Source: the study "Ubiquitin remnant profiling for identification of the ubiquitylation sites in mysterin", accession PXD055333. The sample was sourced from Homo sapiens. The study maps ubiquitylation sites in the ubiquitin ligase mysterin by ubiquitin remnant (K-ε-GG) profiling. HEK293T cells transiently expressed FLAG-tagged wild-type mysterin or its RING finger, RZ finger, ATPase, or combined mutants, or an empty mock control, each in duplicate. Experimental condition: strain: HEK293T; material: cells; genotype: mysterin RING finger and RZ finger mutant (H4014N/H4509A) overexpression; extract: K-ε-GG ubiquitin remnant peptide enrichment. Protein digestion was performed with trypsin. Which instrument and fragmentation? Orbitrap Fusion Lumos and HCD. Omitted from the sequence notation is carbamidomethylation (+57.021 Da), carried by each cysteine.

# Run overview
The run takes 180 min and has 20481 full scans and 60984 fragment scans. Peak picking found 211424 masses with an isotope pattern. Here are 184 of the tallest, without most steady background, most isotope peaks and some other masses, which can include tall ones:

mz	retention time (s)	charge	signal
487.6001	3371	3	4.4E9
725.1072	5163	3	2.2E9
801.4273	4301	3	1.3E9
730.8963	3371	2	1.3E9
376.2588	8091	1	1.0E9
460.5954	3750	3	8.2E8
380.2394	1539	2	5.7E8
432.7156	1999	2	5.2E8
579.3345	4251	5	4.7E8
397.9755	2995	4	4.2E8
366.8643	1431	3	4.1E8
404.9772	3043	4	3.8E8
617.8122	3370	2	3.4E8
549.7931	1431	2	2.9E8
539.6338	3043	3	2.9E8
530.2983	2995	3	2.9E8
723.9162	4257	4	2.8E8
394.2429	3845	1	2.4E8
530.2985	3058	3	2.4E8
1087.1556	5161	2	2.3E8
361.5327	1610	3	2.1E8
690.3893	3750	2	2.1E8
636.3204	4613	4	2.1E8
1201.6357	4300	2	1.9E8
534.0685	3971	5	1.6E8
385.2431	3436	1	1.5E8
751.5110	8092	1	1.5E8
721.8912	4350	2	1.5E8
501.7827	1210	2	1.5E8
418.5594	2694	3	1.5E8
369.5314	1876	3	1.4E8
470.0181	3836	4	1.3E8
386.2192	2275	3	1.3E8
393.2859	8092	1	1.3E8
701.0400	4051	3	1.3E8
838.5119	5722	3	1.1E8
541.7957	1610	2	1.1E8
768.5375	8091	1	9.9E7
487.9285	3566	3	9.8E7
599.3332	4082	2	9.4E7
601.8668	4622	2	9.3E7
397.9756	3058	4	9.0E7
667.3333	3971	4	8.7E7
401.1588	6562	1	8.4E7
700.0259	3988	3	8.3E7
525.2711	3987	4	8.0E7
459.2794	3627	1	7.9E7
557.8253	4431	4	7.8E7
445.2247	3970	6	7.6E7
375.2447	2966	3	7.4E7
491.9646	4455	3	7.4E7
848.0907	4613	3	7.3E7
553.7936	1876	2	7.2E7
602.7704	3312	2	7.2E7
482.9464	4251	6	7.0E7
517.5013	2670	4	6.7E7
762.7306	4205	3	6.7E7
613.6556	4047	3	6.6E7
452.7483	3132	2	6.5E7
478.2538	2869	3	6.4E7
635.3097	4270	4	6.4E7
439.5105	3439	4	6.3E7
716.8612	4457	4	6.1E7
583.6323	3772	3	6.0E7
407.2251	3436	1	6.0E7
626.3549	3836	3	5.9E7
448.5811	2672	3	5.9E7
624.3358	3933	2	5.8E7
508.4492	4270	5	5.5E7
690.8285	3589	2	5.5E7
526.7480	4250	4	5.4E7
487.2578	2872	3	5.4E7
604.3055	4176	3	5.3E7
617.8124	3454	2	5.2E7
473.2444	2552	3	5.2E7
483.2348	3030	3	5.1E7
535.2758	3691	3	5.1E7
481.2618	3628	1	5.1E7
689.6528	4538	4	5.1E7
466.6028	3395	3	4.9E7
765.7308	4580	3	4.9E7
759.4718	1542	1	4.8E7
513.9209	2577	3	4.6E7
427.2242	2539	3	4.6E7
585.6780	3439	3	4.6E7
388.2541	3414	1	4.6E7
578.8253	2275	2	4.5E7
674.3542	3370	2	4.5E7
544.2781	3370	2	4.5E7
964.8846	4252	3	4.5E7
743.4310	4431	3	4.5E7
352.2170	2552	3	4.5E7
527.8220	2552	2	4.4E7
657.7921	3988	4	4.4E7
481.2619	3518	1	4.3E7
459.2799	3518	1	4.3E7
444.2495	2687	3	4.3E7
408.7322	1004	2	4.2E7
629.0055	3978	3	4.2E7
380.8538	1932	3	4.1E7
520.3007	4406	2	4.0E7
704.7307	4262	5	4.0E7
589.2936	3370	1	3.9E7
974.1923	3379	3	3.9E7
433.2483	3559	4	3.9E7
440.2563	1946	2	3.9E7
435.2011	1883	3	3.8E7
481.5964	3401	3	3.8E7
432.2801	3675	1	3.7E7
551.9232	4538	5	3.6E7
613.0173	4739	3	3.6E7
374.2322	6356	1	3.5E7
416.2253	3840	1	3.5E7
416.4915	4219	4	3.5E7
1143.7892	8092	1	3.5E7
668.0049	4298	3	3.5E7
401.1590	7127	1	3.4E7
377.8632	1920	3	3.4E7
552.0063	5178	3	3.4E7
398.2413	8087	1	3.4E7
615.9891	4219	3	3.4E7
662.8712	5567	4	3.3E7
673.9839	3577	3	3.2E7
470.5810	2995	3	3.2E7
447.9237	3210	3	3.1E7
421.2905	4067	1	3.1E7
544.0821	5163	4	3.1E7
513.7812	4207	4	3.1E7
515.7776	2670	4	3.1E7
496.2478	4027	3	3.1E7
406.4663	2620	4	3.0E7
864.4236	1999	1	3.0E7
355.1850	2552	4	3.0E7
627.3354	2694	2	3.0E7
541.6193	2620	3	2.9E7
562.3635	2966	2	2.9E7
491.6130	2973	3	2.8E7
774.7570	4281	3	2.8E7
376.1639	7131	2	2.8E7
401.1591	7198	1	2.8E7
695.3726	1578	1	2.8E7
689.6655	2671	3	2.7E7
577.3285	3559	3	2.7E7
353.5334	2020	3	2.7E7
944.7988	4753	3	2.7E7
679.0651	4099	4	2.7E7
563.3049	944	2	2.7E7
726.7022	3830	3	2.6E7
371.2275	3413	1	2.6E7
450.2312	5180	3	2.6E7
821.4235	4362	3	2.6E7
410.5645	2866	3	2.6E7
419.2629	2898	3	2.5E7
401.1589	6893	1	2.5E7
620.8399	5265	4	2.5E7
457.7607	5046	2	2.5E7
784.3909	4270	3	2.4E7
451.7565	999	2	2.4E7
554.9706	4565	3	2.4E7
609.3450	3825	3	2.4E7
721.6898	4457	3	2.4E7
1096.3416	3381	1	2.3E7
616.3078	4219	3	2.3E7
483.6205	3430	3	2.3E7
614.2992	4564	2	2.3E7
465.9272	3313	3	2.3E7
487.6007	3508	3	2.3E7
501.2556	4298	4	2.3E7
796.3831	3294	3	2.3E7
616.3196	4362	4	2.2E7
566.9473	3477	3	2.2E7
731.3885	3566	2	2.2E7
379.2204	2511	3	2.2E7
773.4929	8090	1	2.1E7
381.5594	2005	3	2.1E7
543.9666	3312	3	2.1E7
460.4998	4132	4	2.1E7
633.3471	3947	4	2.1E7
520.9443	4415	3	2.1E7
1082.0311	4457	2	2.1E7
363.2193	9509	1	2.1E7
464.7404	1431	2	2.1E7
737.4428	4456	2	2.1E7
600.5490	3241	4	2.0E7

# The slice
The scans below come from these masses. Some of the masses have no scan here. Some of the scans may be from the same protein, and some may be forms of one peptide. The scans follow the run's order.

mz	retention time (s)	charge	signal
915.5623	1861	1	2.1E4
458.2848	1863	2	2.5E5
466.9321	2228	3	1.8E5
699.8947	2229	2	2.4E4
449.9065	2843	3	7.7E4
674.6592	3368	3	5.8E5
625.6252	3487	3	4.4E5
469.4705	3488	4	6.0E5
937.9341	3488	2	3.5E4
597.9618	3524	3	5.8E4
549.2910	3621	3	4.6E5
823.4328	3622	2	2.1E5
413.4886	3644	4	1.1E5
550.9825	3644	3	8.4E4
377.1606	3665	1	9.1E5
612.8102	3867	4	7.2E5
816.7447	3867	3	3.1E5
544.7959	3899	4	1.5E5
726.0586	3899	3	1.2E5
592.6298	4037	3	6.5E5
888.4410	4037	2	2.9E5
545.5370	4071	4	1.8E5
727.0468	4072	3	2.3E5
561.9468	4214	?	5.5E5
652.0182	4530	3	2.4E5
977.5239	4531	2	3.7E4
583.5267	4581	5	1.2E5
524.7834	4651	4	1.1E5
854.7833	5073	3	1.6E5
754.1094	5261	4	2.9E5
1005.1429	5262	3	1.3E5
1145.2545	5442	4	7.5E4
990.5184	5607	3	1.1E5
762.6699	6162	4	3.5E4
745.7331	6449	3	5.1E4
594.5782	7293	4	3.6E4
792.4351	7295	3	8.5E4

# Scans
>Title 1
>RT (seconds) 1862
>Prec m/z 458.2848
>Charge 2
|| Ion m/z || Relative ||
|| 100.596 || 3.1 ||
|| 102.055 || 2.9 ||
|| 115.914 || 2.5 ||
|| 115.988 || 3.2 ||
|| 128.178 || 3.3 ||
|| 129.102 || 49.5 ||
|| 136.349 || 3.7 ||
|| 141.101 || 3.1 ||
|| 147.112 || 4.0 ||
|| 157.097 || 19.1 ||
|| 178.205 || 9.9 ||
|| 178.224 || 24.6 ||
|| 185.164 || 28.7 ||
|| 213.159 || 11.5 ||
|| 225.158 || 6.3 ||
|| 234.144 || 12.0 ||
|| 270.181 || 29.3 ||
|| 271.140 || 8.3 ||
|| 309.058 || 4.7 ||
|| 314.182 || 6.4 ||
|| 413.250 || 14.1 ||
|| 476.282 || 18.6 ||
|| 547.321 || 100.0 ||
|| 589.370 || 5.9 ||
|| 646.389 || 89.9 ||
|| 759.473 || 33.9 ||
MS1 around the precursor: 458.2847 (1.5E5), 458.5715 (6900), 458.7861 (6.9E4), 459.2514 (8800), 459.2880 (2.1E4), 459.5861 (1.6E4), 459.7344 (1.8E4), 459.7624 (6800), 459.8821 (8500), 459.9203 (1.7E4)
Matched peaks:
| m/z | ion |
|---|---|
| 147.11 | y1 |
| 234.14 | y2 |
| 476.28 | y3 |
| 547.32 | y4 |
| 646.39 | y5 |
| 759.47 | y6 |
| 157.10 | b2 |
| 270.18 | b3 |
| 129.10 | a2 |
| 185.16 | internal VI-28 |
| 213.16 | internal VI |
| 314.18 | internal AK[+114.0429] |
| 413.25 | internal VAK[+114.0429] |
Peptide call: GVIVAK[+114.0429]SK
Confidence: almost certain
Alternatives: none found

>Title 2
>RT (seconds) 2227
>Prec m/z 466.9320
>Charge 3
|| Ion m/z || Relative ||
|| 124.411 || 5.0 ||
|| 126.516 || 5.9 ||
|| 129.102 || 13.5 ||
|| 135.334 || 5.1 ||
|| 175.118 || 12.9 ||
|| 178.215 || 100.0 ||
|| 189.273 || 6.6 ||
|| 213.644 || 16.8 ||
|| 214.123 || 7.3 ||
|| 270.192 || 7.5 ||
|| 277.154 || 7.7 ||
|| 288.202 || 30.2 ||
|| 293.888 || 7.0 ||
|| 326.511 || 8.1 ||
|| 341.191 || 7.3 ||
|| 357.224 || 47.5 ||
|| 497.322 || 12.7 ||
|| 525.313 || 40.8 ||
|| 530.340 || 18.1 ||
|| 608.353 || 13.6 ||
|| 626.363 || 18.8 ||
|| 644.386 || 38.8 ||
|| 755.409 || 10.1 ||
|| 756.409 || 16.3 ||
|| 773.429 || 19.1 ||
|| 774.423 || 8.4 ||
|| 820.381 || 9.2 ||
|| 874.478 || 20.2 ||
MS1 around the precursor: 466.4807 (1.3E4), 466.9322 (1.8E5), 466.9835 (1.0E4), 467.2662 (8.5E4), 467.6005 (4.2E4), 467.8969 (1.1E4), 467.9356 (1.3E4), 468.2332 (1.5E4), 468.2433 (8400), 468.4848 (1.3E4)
Matched peaks:
| m/z | ion |
|---|---|
| 175.12 | y1 |
| 288.20 | y2 |
| 530.34 | y3 |
| 644.39 | y4 |
| 773.43 | y5 |
| 874.48 | y6 |
| 270.19 | b2 |
| 357.22 | b3 |
| 525.31 | b5 |
| 626.36 | b6 |
| 755.41 | b7 |
| 756.41 | y5-17 |
| 608.35 | b6-18 |
| 497.32 | a5 |
Peptide call: RLSPATENK[+114.0429]LR
Confidence: almost certain
Alternatives: none found

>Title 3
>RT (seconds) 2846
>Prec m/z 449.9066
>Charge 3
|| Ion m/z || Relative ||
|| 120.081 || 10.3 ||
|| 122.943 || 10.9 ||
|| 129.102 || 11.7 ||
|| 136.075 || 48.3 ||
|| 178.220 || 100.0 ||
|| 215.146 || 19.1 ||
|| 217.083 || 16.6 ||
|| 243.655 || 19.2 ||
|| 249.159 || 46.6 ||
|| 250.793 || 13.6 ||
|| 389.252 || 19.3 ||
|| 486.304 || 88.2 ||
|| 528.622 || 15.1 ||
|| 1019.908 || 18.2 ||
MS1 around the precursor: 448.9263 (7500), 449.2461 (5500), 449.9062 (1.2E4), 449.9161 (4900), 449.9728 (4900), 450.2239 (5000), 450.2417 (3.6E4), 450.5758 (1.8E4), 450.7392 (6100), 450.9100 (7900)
Matched peaks:
| m/z | ion |
|---|---|
| 389.25 | y2 |
| 129.10 | b2^2 |
Peptide call: KKEADMQQK[+114.0429]K
Confidence: less likely
Alternatives: KKEADMQQKK[+114.0429], less likely

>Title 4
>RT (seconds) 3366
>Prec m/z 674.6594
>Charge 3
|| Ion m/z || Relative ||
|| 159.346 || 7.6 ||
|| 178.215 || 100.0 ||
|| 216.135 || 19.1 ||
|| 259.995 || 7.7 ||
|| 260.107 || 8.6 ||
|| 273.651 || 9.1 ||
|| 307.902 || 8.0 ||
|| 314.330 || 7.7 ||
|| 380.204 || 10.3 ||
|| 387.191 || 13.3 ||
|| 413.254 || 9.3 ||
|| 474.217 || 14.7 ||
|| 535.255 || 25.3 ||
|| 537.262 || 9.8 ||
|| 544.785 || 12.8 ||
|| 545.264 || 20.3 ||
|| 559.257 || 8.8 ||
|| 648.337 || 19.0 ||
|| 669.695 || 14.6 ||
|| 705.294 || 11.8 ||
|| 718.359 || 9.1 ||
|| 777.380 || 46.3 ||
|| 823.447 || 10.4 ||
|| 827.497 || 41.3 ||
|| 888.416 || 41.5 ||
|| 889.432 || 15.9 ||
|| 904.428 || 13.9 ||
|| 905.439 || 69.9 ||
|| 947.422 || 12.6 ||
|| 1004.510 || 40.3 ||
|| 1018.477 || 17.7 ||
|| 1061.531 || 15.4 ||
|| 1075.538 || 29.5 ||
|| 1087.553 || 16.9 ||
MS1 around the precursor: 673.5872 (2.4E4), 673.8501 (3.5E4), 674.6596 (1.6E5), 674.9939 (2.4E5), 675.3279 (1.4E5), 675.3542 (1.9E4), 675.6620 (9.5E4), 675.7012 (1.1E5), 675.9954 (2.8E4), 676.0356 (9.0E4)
Matched peaks:
| m/z | ion |
|---|---|
| 535.26 | y4 |
| 648.34 | y5 |
| 777.38 | y6 |
| 905.44 | y7 |
| 1004.51 | y8 |
| 1075.54 | y9 |
| 216.14 | b2 |
| 474.22 | b4 |
| 545.26 | b5 |
| 705.29 | b6 |
| 947.42 | b7 |
| 1018.48 | b8 |
| 387.19 | y3-17 |
| 888.42 | y7-17 |
| 260.11 | internal MQ |
Peptide call: SKEEACK[+114.0429]AVQEIMQEK
Confidence: almost certain
Alternatives: none found

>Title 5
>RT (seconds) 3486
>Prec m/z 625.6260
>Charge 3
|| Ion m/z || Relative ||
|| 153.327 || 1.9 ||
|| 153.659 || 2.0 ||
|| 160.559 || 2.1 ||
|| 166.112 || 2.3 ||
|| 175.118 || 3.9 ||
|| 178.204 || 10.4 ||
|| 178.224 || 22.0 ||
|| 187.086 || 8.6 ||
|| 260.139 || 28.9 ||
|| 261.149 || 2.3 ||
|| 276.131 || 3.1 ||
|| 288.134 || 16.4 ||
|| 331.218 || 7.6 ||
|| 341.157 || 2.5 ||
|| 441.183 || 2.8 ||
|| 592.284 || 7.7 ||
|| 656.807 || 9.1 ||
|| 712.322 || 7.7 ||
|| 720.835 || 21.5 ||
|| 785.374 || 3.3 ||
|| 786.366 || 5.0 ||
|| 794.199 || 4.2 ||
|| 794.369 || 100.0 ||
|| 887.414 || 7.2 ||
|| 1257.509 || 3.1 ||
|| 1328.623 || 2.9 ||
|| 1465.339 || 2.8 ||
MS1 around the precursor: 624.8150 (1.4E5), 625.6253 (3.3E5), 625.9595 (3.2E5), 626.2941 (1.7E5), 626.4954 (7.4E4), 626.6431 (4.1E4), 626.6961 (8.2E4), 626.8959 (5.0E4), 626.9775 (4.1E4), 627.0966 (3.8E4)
Matched peaks:
| m/z | ion |
|---|---|
| 175.12 | y1 |
| 331.22 | y2 |
| 166.11 | y2^2 |
| 592.28 | y8^2 |
| 656.81 | y9^2 |
| 720.84 | y10^2 |
| 794.37 | y11^2 |
| 887.41 | y12^2 |
| 288.13 | b2 |
| 712.32 | y10-17^2 |
| 260.14 | a2 |
| 276.13 | internal FQ |
Peptide call: TWFQEYMNSK[+114.0429]DRR
Confidence: almost certain
Alternatives: none found

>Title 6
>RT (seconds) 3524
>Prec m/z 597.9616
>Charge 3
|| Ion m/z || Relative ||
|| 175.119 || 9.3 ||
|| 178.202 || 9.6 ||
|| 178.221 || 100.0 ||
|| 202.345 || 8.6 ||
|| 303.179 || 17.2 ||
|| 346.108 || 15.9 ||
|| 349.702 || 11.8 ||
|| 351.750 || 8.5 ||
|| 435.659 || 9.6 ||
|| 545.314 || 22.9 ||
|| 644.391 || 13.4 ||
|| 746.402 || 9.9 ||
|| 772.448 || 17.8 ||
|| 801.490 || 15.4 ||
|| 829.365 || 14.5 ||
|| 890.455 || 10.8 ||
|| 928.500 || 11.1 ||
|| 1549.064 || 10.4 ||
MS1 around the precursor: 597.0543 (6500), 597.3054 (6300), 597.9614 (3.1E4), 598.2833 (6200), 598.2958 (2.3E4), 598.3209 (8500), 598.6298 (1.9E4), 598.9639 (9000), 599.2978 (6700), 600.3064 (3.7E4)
Matched peaks:
| m/z | ion |
|---|---|
| 175.12 | y1 |
| 303.18 | y2 |
| 545.31 | y3 |
| 644.39 | y4 |
| 772.45 | y5 |
| 346.11 | b3-18 |
Peptide call: ESM[+15.9949]LVEWEQVK[+114.0429]QR
Confidence: highly likely
Alternatives: none found

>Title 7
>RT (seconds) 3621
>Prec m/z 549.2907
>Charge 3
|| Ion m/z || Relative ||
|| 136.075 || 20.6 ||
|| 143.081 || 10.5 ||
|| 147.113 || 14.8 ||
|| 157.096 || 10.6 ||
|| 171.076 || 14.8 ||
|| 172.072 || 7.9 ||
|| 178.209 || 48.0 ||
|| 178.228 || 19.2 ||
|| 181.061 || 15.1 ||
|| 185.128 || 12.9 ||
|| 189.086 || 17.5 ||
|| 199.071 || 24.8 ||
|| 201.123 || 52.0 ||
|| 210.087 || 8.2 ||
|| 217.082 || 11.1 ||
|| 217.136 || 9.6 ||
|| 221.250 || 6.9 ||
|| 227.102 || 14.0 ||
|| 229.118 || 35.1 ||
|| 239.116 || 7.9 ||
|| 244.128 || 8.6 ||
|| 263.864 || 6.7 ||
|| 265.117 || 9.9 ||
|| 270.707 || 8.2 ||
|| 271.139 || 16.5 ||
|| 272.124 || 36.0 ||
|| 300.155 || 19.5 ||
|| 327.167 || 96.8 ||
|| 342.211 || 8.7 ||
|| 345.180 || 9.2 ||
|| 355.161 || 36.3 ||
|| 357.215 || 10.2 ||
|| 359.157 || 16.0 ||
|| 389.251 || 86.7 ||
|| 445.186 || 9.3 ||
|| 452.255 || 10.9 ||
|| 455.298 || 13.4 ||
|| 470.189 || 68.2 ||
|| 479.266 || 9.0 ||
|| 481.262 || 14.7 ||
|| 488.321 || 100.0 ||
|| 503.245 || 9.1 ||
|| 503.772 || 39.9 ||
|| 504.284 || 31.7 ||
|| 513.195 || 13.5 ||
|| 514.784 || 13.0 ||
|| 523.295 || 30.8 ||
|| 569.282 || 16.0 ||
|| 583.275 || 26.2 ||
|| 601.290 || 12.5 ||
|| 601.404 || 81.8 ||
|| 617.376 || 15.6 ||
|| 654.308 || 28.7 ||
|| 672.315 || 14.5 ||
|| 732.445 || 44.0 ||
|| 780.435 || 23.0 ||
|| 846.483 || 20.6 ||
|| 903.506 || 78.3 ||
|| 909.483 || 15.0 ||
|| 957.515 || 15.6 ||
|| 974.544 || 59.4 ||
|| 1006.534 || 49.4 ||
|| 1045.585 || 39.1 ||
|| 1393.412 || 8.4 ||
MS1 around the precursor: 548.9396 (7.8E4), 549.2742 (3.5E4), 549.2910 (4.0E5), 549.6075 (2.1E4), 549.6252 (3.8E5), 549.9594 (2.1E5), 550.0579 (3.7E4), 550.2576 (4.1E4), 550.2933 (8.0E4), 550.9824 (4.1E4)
Matched peaks:
| m/z | ion |
|---|---|
| 147.11 | y1 |
| 389.25 | y2 |
| 488.32 | y3 |
| 601.40 | y4 |
| 732.45 | y5 |
| 846.48 | y6 |
| 903.51 | y7 |
| 452.26 | y7^2 |
| 974.54 | y8 |
| 1045.59 | y9 |
| 523.30 | y9^2 |
| 217.08 | b2 |
| 601.29 | b6 |
| 672.32 | b7 |
| 957.52 | y8-17 |
| 479.27 | y8-17^2 |
| 514.78 | y9-17^2 |
| 199.07 | b2-18 |
| 355.16 | b4-18 |
| 470.19 | b5-18 |
| 583.28 | b6-18 |
| 654.31 | b7-18 |
| 189.09 | a2 |
| 143.08 | internal AA |
| 157.10 | internal GV |
| 172.07 | internal GN |
| 185.13 | internal IA |
| 201.12 | internal DI-28 |
| 229.12 | internal DI |
| 244.13 | internal SGV |
| 272.12 | internal GVD |
| 300.16 | internal DIA |
| 342.21 | internal VK[+114.0429] |
| 359.16 | internal SGVD |
| 455.30 | internal LVK[+114.0429] |
Peptide call: ESGVDIAAGNMLVK[+114.0429]K
Confidence: almost certain
Alternatives: none found

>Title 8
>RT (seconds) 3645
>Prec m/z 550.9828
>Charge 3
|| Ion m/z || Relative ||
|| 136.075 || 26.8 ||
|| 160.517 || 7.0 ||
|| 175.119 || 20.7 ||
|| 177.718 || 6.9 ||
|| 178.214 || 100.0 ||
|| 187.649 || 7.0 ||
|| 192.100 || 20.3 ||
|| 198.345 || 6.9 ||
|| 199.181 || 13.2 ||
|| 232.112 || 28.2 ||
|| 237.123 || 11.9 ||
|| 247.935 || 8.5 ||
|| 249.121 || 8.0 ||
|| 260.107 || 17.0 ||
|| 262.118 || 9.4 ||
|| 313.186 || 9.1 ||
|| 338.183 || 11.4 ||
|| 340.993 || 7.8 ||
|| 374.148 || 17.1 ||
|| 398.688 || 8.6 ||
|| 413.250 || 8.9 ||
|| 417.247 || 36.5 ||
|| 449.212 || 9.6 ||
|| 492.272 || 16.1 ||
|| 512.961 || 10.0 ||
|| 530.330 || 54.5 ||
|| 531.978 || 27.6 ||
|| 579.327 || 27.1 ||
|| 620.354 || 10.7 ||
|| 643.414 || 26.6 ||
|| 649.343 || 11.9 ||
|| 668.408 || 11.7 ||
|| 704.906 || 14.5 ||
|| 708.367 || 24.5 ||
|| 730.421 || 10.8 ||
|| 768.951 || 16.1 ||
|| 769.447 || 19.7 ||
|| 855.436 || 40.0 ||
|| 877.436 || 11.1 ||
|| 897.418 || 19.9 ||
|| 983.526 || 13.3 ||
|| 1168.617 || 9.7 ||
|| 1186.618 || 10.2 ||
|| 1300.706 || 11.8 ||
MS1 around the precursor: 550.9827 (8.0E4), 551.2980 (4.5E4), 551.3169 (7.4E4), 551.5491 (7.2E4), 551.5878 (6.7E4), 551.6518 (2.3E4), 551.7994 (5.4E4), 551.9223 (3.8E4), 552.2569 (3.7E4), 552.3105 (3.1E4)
Matched peaks:
| m/z | ion |
|---|---|
| 175.12 | y1 |
| 338.18 | y2 |
| 579.33 | y5 |
| 708.37 | y6 |
| 855.44 | y7 |
| 983.53 | y8 |
| 492.27 | y8^2 |
| 704.91 | y13^2 |
| 413.25 | b3 |
| 668.41 | b6 |
| 313.19 | internal GLAA |
| 136.08 | imm(Y) |
Peptide call: K[+114.0429]GLAAIKFEGAIYR
Confidence: almost certain
Alternatives: none found

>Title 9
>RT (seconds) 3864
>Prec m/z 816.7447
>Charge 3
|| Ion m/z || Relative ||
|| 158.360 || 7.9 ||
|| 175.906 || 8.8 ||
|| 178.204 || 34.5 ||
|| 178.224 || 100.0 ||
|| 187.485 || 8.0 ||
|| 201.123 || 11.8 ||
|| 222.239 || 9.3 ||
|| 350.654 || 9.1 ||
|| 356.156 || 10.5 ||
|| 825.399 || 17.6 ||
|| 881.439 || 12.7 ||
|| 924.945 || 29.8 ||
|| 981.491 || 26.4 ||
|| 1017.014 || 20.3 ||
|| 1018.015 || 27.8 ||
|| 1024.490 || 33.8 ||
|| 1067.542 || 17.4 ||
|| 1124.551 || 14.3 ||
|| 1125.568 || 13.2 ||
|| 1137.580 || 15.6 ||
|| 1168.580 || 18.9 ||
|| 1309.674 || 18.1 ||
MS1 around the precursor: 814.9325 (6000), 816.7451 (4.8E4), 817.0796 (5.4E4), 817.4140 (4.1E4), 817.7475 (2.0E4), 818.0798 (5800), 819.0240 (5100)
Matched peaks:
| m/z | ion |
|---|---|
| 825.40 | y5 |
| 1024.49 | y7 |
| 1137.58 | y8 |
| 1309.67 | y10 |
| 881.44 | y14^2 |
| 924.95 | y15^2 |
| 981.49 | y16^2 |
| 1017.01 | y17^2 |
| 1067.54 | y18^2 |
| 1124.55 | y19^2 |
| 201.12 | b2 |
Peptide call: ISNTAISISDHTALAQFCK[+114.0429]EK
Confidence: highly likely
Alternatives: ISNTAISISDHTALAQFCKEK[+114.0429], less likely

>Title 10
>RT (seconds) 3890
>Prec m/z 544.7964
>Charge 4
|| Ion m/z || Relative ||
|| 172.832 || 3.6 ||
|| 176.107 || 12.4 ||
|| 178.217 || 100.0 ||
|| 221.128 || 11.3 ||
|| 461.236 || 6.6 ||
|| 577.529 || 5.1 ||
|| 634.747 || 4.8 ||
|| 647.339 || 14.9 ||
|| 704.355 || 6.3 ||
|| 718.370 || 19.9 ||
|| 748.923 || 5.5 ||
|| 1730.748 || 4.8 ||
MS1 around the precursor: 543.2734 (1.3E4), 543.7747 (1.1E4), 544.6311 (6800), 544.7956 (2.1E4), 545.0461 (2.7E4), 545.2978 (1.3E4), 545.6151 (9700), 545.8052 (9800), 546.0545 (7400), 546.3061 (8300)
Matched peaks:
| m/z | ion |
|---|---|
| 461.24 | y4 |
| 647.34 | y6 |
| 718.37 | y7 |
| 748.92 | y13^2 |
| 221.13 | a2 |
Peptide call: FTSDTKPIINK[+114.0429]VASVAENK
Confidence: about even
Alternatives: FTSDTK[+114.0429]PIINKVASVAENK, less likely

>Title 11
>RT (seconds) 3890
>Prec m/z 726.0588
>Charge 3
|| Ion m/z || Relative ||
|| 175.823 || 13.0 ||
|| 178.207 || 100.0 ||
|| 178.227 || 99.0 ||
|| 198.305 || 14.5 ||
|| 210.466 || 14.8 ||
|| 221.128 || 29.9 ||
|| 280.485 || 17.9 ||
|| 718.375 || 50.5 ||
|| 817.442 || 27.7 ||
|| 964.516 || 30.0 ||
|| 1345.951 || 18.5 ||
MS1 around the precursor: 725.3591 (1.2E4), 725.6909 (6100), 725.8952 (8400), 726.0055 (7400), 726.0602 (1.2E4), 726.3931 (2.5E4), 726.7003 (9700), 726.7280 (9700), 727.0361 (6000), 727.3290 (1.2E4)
Matched peaks:
| m/z | ion |
|---|---|
| 718.38 | y7 |
| 817.44 | y8 |
| 964.52 | y17^2 |
| 221.13 | a2 |
Peptide call: FTSDTKPIINK[+114.0429]VASVAENK
Confidence: about even
Alternatives: FTSDTK[+114.0429]PIINKVASVAENK, less likely

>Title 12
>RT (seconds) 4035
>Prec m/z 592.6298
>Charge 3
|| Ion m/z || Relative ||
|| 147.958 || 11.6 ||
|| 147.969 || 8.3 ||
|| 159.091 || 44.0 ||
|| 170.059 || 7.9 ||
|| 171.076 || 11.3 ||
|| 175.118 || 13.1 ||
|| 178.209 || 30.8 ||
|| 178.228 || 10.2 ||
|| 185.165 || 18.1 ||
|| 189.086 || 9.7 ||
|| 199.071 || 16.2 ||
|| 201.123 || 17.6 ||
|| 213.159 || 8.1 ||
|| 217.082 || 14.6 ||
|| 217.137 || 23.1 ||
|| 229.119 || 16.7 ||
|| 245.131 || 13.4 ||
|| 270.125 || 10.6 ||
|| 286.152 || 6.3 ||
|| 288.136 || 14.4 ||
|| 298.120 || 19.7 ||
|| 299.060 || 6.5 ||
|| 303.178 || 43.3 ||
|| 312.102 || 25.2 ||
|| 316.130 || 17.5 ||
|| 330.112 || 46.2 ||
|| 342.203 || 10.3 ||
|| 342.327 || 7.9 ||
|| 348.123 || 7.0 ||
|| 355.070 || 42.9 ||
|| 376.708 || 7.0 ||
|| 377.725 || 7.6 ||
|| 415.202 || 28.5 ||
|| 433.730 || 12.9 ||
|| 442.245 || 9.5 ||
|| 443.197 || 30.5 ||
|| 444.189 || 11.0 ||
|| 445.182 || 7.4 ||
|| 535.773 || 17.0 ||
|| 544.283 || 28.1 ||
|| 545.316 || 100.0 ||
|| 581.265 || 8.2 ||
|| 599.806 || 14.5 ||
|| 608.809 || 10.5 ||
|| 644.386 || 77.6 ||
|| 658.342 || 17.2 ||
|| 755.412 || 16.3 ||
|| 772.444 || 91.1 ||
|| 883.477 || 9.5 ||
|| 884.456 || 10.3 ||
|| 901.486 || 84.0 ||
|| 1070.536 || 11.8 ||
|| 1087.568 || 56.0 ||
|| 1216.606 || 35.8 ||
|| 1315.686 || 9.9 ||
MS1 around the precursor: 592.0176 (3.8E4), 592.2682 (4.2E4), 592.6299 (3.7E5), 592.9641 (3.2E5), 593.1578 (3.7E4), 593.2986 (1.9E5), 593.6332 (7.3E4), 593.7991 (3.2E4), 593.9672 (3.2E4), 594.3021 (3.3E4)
Relative to scan 6, this peptide measures about 16.00 Da lighter. The peaks in common include scan 6's y1, y2, y3, y4 and y5.
Matched peaks:
| m/z | ion |
|---|---|
| 175.12 | y1 |
| 303.18 | y2 |
| 545.32 | y3 |
| 644.39 | y4 |
| 772.44 | y5 |
| 901.49 | y6 |
| 1087.57 | y7 |
| 544.28 | y7^2 |
| 1216.61 | y8 |
| 608.81 | y8^2 |
| 1315.69 | y9 |
| 658.34 | y9^2 |
| 217.08 | b2 |
| 348.12 | b3 |
| 286.15 | y2-17 |
| 755.41 | y5-17 |
| 883.48 | y6-18 |
| 884.46 | y6-17 |
| 442.25 | y6-18^2 |
| 1070.54 | y7-17 |
| 535.77 | y7-17^2 |
| 599.81 | y8-18^2 |
| 199.07 | b2-18 |
| 330.11 | b3-18 |
| 443.20 | b4-18 |
| 189.09 | a2 |
| 185.17 | internal LV-28 |
| 201.12 | internal VE-28 |
| 213.16 | internal LV |
| 217.14 | internal ML-28 |
| 229.12 | internal VE |
| 245.13 | internal ML |
| 288.14 | internal EW-28 |
| 298.12 | internal EW-18 |
| 316.13 | internal EW |
| 342.20 | internal LVE |
| 415.20 | internal VEW |
| 444.19 | internal WEQ |
| 159.09 | imm(W) |
Peptide call: ESMLVEWEQVK[+114.0429]QR
Confidence: almost certain
Alternatives: none found

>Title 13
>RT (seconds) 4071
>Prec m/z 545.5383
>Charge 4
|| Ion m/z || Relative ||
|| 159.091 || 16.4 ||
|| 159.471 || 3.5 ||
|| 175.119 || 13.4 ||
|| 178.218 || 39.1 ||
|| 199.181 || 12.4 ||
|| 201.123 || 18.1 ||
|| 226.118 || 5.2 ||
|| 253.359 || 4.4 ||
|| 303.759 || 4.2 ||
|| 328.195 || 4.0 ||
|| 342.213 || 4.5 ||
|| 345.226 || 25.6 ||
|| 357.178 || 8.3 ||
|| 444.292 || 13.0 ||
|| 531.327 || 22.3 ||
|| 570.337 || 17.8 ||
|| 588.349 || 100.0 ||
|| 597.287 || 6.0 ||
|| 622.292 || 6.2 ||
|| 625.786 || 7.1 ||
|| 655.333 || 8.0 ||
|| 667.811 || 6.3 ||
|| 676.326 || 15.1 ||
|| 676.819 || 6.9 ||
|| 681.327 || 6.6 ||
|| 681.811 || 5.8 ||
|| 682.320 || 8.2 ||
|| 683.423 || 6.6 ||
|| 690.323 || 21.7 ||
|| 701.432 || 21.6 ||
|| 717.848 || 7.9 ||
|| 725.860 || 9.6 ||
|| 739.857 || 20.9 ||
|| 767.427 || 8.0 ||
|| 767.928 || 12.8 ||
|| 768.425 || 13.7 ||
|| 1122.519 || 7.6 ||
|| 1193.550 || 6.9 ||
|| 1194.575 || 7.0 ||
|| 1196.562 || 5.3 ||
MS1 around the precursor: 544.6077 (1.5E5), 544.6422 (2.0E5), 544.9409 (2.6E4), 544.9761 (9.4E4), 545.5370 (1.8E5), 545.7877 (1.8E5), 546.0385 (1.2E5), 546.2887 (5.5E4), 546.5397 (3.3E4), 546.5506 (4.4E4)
Matched peaks:
| m/z | ion |
|---|---|
| 175.12 | y1 |
| 345.23 | y3 |
| 444.29 | y4 |
| 531.33 | y5 |
| 588.35 | y6 |
| 701.43 | y7 |
| 357.18 | b3 |
| 622.29 | b5 |
| 1122.52 | b8 |
| 1193.55 | b9 |
| 597.29 | b9^2 |
| 690.32 | b10^2 |
| 739.86 | b11^2 |
| 328.20 | y3-17 |
| 570.34 | y6-18 |
| 683.42 | y7-18 |
| 342.21 | y7-18^2 |
| 681.81 | b10-17^2 |
| 201.12 | a2 |
| 159.09 | imm(W) |
Peptide call: DIQQHK[+114.0429]EEAWVIGSVVAR
Confidence: almost certain
Alternatives: none found

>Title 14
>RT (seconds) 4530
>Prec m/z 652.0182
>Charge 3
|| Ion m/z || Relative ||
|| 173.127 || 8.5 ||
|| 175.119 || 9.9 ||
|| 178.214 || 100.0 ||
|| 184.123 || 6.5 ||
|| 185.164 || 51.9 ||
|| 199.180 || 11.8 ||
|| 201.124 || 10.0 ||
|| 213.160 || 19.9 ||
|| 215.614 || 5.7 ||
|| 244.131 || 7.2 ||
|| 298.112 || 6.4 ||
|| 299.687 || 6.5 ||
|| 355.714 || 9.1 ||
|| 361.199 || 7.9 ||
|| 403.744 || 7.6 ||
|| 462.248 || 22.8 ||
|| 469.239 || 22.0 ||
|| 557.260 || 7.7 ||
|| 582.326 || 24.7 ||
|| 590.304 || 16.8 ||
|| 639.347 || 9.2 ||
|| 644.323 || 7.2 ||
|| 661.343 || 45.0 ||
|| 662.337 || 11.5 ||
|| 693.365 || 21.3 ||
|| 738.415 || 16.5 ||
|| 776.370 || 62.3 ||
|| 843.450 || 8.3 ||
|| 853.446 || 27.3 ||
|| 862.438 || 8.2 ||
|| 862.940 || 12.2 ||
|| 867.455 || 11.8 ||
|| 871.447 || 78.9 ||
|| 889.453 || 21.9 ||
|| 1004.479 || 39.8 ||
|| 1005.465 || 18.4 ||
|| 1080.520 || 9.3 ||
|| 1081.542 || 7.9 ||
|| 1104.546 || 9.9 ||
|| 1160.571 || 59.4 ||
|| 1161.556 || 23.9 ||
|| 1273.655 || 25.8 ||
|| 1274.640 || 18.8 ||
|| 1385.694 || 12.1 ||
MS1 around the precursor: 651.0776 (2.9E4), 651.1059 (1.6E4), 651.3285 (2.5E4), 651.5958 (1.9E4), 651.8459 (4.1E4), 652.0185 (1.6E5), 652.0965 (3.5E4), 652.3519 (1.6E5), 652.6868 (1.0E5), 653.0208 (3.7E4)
Matched peaks:
| m/z | ion |
|---|---|
| 175.12 | y1 |
| 361.20 | y2 |
| 462.25 | y3 |
| 590.30 | y4 |
| 661.34 | y5 |
| 776.37 | y6 |
| 889.45 | y7 |
| 1004.48 | y8 |
| 1160.57 | y10 |
| 1273.66 | y11 |
| 871.45 | y14^2 |
| 213.16 | b2 |
| 862.44 | y14-18^2 |
| 862.94 | y14-17^2 |
| 185.16 | a2 |
| 469.24 | internal PEK[+114.0429] |
| 582.33 | internal LPEK[+114.0429] |
| 639.35 | internal PEK[+114.0429]LG |
| 738.42 | internal PEK[+114.0429]LGV |
Peptide call: VLPEK[+114.0429]LGVDLDAQTWR
Confidence: almost certain
Alternatives: none found

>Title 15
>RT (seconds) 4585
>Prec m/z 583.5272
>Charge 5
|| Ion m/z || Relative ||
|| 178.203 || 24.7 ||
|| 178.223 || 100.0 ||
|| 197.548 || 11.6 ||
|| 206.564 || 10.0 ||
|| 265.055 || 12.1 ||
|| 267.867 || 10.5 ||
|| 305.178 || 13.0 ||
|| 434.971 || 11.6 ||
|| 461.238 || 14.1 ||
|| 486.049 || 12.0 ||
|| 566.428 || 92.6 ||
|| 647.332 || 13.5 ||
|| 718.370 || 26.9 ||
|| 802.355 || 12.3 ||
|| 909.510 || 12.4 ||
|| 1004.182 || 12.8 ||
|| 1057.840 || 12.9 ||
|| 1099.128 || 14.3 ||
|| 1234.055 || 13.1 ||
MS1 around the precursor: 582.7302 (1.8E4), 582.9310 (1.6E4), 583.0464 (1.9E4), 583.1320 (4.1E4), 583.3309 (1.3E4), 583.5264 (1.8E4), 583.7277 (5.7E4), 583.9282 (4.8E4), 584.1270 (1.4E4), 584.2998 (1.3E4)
Matched peaks:
| m/z | ion |
|---|---|
| 461.24 | y4 |
| 647.33 | y6 |
| 718.37 | y7 |
Peptide call: KPGVIDKFTSDTKPIINK[+114.0429]VASVAENK
Confidence: less likely
Alternatives: K[+114.0429]PGVIDKFTSDTKPIINKVASVAENK, less likely; KPGVIDKFTSDTK[+114.0429]PIINKVASVAENK, less likely; KPGVIDK[+114.0429]FTSDTKPIINKVASVAENK, less likely

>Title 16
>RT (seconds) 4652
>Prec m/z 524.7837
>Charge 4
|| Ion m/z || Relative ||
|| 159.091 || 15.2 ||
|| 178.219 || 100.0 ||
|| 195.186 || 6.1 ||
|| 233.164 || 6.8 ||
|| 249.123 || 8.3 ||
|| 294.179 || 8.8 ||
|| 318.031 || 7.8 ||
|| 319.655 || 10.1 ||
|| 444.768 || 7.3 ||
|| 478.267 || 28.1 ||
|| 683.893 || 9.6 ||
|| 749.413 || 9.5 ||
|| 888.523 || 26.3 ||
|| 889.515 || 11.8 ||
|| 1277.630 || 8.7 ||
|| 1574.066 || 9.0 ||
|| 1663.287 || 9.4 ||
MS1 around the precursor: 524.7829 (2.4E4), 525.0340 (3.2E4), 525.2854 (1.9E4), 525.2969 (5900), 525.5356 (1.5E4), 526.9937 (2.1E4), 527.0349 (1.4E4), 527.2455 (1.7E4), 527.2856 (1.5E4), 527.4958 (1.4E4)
Matched peaks:
| m/z | ion |
|---|---|
| 294.18 | y2 |
| 478.27 | y4 |
| 888.52 | y8 |
| 444.77 | y8^2 |
| 159.09 | imm(W) |
Peptide call: WNGK[+114.0429]MLNIHPSLLPSFK
Confidence: about even
Alternatives: none found

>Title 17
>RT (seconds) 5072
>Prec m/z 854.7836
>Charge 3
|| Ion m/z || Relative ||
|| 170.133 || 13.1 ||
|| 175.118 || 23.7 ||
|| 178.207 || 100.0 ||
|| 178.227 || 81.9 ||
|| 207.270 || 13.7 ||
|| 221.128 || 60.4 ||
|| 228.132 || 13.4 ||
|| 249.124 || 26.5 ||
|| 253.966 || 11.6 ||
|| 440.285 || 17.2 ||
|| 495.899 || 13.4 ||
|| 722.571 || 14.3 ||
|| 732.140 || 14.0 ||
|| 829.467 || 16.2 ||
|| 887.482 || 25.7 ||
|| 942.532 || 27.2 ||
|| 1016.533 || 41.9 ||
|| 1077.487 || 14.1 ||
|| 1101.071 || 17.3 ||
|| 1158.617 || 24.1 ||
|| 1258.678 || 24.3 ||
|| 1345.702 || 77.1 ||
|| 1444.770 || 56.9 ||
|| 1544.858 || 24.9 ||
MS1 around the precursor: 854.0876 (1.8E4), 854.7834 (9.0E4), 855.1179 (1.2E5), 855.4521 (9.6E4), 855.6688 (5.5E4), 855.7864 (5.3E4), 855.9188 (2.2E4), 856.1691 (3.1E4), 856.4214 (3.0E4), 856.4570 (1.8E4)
Matched peaks:
| m/z | ion |
|---|---|
| 175.12 | y1 |
| 887.48 | y7 |
| 1016.53 | y8 |
| 1258.68 | y9 |
| 1345.70 | y10 |
| 1444.77 | y11 |
| 942.53 | y16^2 |
| 249.12 | b2 |
| 221.13 | a2 |
| 228.13 | internal VGA |
Peptide call: TFNCGVGAVLVVSK[+114.0429]EQTEQILR
Confidence: highly likely
Alternatives: none found

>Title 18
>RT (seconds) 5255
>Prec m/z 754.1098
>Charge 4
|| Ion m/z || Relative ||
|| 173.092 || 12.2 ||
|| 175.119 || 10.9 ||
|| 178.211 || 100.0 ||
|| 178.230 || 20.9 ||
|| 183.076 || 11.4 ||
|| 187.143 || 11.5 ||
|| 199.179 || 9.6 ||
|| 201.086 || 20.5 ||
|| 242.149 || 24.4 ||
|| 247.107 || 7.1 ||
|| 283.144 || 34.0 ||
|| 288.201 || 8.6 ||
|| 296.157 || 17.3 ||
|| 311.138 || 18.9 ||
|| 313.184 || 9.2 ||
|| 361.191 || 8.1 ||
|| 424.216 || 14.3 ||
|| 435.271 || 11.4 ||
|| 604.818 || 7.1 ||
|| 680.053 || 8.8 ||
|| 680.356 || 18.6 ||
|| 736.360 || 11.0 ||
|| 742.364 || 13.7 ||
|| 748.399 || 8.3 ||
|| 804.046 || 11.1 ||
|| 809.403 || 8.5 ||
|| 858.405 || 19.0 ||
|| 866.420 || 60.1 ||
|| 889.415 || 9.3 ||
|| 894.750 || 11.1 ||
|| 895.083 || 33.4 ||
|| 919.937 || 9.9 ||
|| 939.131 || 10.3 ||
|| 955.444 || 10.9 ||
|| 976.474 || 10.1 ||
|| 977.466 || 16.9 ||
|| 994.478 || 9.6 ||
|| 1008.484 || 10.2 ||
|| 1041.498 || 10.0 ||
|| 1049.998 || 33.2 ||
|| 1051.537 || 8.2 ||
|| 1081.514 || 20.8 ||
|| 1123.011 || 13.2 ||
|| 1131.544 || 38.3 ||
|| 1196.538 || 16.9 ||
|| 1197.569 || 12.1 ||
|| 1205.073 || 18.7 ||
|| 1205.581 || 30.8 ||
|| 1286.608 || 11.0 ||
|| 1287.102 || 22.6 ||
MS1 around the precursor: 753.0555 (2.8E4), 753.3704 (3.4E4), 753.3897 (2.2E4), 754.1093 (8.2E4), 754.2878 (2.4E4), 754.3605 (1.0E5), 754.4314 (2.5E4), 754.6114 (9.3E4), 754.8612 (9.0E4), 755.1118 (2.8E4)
Matched peaks:
| m/z | ion |
|---|---|
| 175.12 | y1 |
| 288.20 | y2 |
| 435.27 | y3 |
| 680.36 | y5 |
| 809.40 | y6 |
| 866.42 | y7 |
| 994.48 | y8 |
| 1081.51 | y9 |
| 1196.54 | y10 |
| 919.94 | y14^2 |
| 976.47 | y15^2 |
| 1050.00 | y16^2 |
| 1131.54 | y17^2 |
| 1205.07 | y18^2 |
| 1286.61 | y19^2 |
| 201.09 | b2 |
| 977.47 | y8-17 |
| 1041.50 | y16-17^2 |
| 1123.01 | y17-17^2 |
| 183.08 | b2-18 |
| 296.16 | b3-18 |
| 424.22 | b4-18 |
| 173.09 | a2 |
| 242.15 | internal LQ |
| 283.14 | internal YF-28 |
| 311.14 | internal YF |
| 1205.58 | y18^2 M+1 |
| 1287.10 | y19^2 M+1 |
Peptide call: EALQYFYFLRDEK[+114.0429]DSQGENMFLR
Confidence: almost certain
Alternatives: none found

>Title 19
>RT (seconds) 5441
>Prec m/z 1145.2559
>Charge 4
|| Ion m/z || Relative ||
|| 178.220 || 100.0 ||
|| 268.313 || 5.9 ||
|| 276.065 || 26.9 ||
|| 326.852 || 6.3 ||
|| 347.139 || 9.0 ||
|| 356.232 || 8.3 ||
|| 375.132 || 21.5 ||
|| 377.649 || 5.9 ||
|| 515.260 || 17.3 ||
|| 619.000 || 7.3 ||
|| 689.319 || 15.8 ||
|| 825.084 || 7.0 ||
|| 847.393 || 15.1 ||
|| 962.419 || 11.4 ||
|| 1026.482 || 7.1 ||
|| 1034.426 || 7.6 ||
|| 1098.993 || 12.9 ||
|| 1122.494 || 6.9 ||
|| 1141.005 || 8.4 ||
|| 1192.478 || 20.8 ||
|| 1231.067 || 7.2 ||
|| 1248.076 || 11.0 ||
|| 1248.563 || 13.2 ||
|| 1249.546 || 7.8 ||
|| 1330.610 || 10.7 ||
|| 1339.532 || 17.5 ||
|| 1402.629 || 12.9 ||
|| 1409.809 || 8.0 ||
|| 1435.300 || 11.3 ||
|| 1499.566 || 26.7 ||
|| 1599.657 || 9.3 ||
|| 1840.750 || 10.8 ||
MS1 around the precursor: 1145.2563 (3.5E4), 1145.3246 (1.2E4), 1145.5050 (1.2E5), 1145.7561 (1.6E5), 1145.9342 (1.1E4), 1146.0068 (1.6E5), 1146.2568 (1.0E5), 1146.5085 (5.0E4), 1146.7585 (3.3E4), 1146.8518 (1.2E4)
Matched peaks:
| m/z | ion |
|---|---|
| 515.26 | y4 |
| 689.32 | y6 |
| 847.39 | y8 |
| 962.42 | y9 |
| 1192.48 | y11 |
| 1339.53 | y12 |
| 1499.57 | y13 |
| 1840.75 | y16 |
| 1248.08 | y20^2 |
| 276.07 | b2 |
| 375.13 | b3 |
| 347.14 | a3 |
| 1141.01 | prec-17^4 |
| 356.23 | internal LK[+114.0429] |
Peptide call: CDVTDNQSEVADKTEDYLWLK[+114.0429]LNQVCFDDDGTSSPQDR
Confidence: about even
Alternatives: CDVTDNQSEVADK[+114.0429]TEDYLWLKLNQVCFDDDGTSSPQDR, less likely

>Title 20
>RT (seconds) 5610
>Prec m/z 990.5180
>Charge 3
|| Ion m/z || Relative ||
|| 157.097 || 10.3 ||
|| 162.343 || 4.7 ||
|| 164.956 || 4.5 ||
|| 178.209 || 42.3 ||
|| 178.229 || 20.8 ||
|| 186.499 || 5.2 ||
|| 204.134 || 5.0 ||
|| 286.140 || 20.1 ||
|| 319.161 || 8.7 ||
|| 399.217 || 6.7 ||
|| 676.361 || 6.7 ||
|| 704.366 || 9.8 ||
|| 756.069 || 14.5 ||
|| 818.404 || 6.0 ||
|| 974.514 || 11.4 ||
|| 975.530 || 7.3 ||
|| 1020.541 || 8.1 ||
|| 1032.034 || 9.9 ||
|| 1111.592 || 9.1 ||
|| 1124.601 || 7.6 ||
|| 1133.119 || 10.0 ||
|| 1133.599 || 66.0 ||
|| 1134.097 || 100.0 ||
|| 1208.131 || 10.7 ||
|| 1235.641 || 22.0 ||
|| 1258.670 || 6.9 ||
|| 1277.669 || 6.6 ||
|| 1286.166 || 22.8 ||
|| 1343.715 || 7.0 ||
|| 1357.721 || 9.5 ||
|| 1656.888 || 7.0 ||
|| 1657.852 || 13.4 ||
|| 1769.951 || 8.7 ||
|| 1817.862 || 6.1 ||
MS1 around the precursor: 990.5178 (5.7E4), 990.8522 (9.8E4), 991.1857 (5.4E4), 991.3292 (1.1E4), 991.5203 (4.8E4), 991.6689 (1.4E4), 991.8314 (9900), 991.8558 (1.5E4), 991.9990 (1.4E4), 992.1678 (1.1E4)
Matched peaks:
| m/z | ion |
|---|---|
| 204.13 | y2 |
| 319.16 | y3 |
| 974.51 | y9 |
| 1111.59 | y10 |
| 1258.67 | y11 |
| 1357.72 | y12 |
| 1656.89 | y15 |
| 1769.95 | y16 |
| 1020.54 | y19^2 |
| 1133.60 | y21^2 |
| 1235.64 | y23^2 |
| 1286.17 | y24^2 |
| 157.10 | b2 |
| 286.14 | b3 |
| 399.22 | b4 |
| 704.37 | b7 |
| 1124.60 | y21-18^2 |
| 1277.67 | y24-17^2 |
| 1134.10 | y21^2 M+1 |
Peptide call: GVEITGFPEAQALGLEVFHAGTALK[+114.0429]N[+0.9840]GK
Confidence: about even
Alternatives: none found

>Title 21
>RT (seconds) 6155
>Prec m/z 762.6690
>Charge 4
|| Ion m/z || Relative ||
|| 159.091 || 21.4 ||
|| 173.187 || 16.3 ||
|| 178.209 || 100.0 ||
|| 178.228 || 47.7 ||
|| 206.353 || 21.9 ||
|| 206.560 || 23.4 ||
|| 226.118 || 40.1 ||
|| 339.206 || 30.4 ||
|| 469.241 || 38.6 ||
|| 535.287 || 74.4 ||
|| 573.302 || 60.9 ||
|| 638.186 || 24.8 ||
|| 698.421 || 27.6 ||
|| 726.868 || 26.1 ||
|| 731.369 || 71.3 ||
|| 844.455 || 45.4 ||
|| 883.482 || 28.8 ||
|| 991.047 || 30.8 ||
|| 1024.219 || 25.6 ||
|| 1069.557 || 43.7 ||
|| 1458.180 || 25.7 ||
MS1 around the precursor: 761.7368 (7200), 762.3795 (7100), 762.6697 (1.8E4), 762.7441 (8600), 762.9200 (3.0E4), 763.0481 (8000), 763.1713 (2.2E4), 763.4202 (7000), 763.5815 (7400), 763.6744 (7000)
Matched peaks:
| m/z | ion |
|---|---|
| 573.30 | y5 |
| 731.37 | y7 |
| 844.46 | y8 |
| 1069.56 | y10 |
| 535.29 | y10^2 |
| 883.48 | b8 |
| 339.21 | internal PQI |
Peptide call: NADKVLELMNK[+114.0429]LLSPVVPQISAPQSNK
Confidence: about even
Alternatives: NADK[+114.0429]VLELMNKLLSPVVPQISAPQSNK, less likely

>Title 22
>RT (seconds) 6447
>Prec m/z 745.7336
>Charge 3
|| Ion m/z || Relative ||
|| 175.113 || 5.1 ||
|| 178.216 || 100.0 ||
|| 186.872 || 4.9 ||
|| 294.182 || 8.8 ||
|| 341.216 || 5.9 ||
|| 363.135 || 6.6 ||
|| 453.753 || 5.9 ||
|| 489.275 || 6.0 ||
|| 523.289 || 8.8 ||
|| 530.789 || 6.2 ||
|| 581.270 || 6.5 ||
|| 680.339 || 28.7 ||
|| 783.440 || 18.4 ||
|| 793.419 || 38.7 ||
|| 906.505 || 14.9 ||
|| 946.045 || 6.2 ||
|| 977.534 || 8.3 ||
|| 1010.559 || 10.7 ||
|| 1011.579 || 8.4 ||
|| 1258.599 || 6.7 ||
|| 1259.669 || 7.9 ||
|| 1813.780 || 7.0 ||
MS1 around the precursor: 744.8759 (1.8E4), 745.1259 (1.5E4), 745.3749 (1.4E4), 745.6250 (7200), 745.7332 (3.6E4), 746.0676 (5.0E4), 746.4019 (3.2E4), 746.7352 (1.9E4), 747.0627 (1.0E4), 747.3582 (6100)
Matched peaks:
| m/z | ion |
|---|---|
| 294.18 | y2 |
| 523.29 | y4 |
| 783.44 | y6 |
| 1010.56 | y8 |
| 581.27 | b5 |
| 680.34 | b6 |
| 793.42 | b7 |
| 906.51 | b8 |
| 453.75 | b8^2 |
| 977.53 | b9 |
| 489.28 | b9^2 |
| 530.79 | b10-18^2 |
| 341.22 | internal NIL |
| 363.14 | internal TM[+15.9949]N |
Peptide call: HNLSEVLLATM[+15.9949]NILFTQFK
Confidence: almost certain
Alternatives: none found

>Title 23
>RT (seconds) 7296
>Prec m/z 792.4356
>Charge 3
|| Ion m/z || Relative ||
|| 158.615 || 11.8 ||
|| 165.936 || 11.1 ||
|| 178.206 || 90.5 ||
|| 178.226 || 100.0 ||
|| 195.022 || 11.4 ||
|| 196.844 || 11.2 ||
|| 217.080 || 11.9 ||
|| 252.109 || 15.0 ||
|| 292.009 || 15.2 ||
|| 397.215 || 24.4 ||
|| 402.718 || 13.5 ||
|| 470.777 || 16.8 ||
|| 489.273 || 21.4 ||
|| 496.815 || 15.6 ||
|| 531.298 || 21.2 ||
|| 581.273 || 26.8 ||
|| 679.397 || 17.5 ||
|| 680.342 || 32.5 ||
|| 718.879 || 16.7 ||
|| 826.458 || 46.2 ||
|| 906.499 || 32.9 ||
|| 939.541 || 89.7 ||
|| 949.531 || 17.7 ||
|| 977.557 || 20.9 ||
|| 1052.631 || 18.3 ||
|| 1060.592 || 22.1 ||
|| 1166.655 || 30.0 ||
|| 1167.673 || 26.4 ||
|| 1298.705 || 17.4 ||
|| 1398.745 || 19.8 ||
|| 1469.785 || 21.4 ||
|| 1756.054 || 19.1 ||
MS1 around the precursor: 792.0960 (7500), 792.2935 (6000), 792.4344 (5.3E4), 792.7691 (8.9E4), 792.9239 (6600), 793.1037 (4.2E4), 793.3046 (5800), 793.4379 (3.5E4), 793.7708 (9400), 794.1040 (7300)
Compared with scan 22, this peptide measures about 140.11 Da heavier. Recurring here: scan 22's b5, b6, b8, b9 and b9^2.
Matched peaks:
| m/z | ion |
|---|---|
| 679.40 | y5 |
| 826.46 | y6 |
| 939.54 | y7 |
| 1052.63 | y8 |
| 1166.66 | y9 |
| 1398.75 | y11 |
| 1469.79 | y12 |
| 252.11 | b2 |
| 581.27 | b5 |
| 680.34 | b6 |
| 397.22 | b7^2 |
| 906.50 | b8 |
| 977.56 | b9 |
| 489.27 | b9^2 |
| 718.88 | b13^2 |
| 1060.59 | b10-18 |
| 217.08 | internal SE |
Peptide call: HNLSEVLLATMNILFTQFKR
Confidence: almost certain
Alternatives: none found

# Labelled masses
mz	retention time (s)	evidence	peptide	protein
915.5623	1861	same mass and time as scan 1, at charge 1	GVIVAK[+114.0429]SK	GART
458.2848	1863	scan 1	GVIVAK[+114.0429]SK	GART
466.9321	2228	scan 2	RLSPATENK[+114.0429]LR	NUP93
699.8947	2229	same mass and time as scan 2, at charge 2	RLSPATENK[+114.0429]LR	NUP93
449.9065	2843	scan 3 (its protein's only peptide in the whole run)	KKEADMQQK[+114.0429]K (only a guess)	DYNC1I1, if the peptide is right (rests on one peptide)
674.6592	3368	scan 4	SKEEACK[+114.0429]AVQEIMQEK	GART
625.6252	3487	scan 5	TWFQEYMNSK[+114.0429]DRR	NUP93
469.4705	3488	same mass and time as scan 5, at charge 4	TWFQEYMNSK[+114.0429]DRR	NUP93
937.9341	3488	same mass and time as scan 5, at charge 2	TWFQEYMNSK[+114.0429]DRR	NUP93
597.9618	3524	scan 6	ESM[+15.9949]LVEWEQVK[+114.0429]QR	NUP93
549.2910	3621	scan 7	ESGVDIAAGNMLVK[+114.0429]K	GART
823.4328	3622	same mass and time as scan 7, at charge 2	ESGVDIAAGNMLVK[+114.0429]K	GART
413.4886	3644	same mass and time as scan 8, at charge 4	K[+114.0429]GLAAIKFEGAIYR	GART
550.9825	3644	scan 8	K[+114.0429]GLAAIKFEGAIYR	GART
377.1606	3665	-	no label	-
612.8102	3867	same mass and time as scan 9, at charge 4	ISNTAISISDHTALAQFCK[+114.0429]EK (site uncertain)	GART
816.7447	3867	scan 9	ISNTAISISDHTALAQFCK[+114.0429]EK (site uncertain)	GART
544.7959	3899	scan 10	FTSDTKPIINK[+114.0429]VASVAENK (uncertain)	NUP93, if the peptide is right
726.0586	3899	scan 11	FTSDTKPIINK[+114.0429]VASVAENK (only a guess)	NUP93, if the peptide is right
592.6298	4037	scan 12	ESMLVEWEQVK[+114.0429]QR	NUP93
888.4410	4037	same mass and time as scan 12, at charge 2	ESMLVEWEQVK[+114.0429]QR	NUP93
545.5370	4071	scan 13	DIQQHK[+114.0429]EEAWVIGSVVAR	GART
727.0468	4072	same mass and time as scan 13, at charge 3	DIQQHK[+114.0429]EEAWVIGSVVAR	GART
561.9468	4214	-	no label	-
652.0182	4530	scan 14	VLPEK[+114.0429]LGVDLDAQTWR	GART
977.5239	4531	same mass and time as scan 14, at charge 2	VLPEK[+114.0429]LGVDLDAQTWR	GART
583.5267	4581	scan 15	KPGVIDKFTSDTKPIINK[+114.0429]VASVAENK (only a guess)	NUP93, if the peptide is right
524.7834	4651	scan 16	WNGK[+114.0429]MLNIHPSLLPSFK (uncertain)	GART, if the peptide is right
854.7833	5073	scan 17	TFNCGVGAVLVVSK[+114.0429]EQTEQILR	GART
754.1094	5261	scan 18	EALQYFYFLRDEK[+114.0429]DSQGENMFLR	NUP93
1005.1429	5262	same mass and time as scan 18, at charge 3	EALQYFYFLRDEK[+114.0429]DSQGENMFLR	NUP93
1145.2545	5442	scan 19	CDVTDNQSEVADKTEDYLWLK[+114.0429]LNQVCFDDDGTSSPQDR (site uncertain)	NUP93
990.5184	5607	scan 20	GVEITGFPEAQALGLEVFHAGTALK[+114.0429]N[+0.9840]GK (only a guess)	GART, if the peptide is right
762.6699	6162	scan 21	NADKVLELMNK[+114.0429]LLSPVVPQISAPQSNK (only a guess)	NUP93, if the peptide is right
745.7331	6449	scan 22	HNLSEVLLATM[+15.9949]NILFTQFK	NUP93
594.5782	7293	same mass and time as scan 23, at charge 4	HNLSEVLLATMNILFTQFKR	NUP93
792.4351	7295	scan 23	HNLSEVLLATMNILFTQFKR	NUP93

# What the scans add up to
- Scans 1, 4, 7, 8, 9, 13, 14 and 17: 8 peptides of Trifunctional purine biosynthetic protein adenosine-3 (GART, P22102). These scans cover residues 45-65, 157-178, 405-418, 439-453, 693-708 and 730-769 of its 1010 residues. Scans 16 and 20 may belong here too.
- Scans 2, 5, 6, 12, 18, 19, 22 and 23: 7 peptides of Nuclear pore complex protein Nup93 (NUP93, Q8N1F7). These scans cover residues 131-143, 350-372, 397-434, 546-568 and 743-762 of its 819 residues. Scans 10, 11, 15 and 21 may belong here too.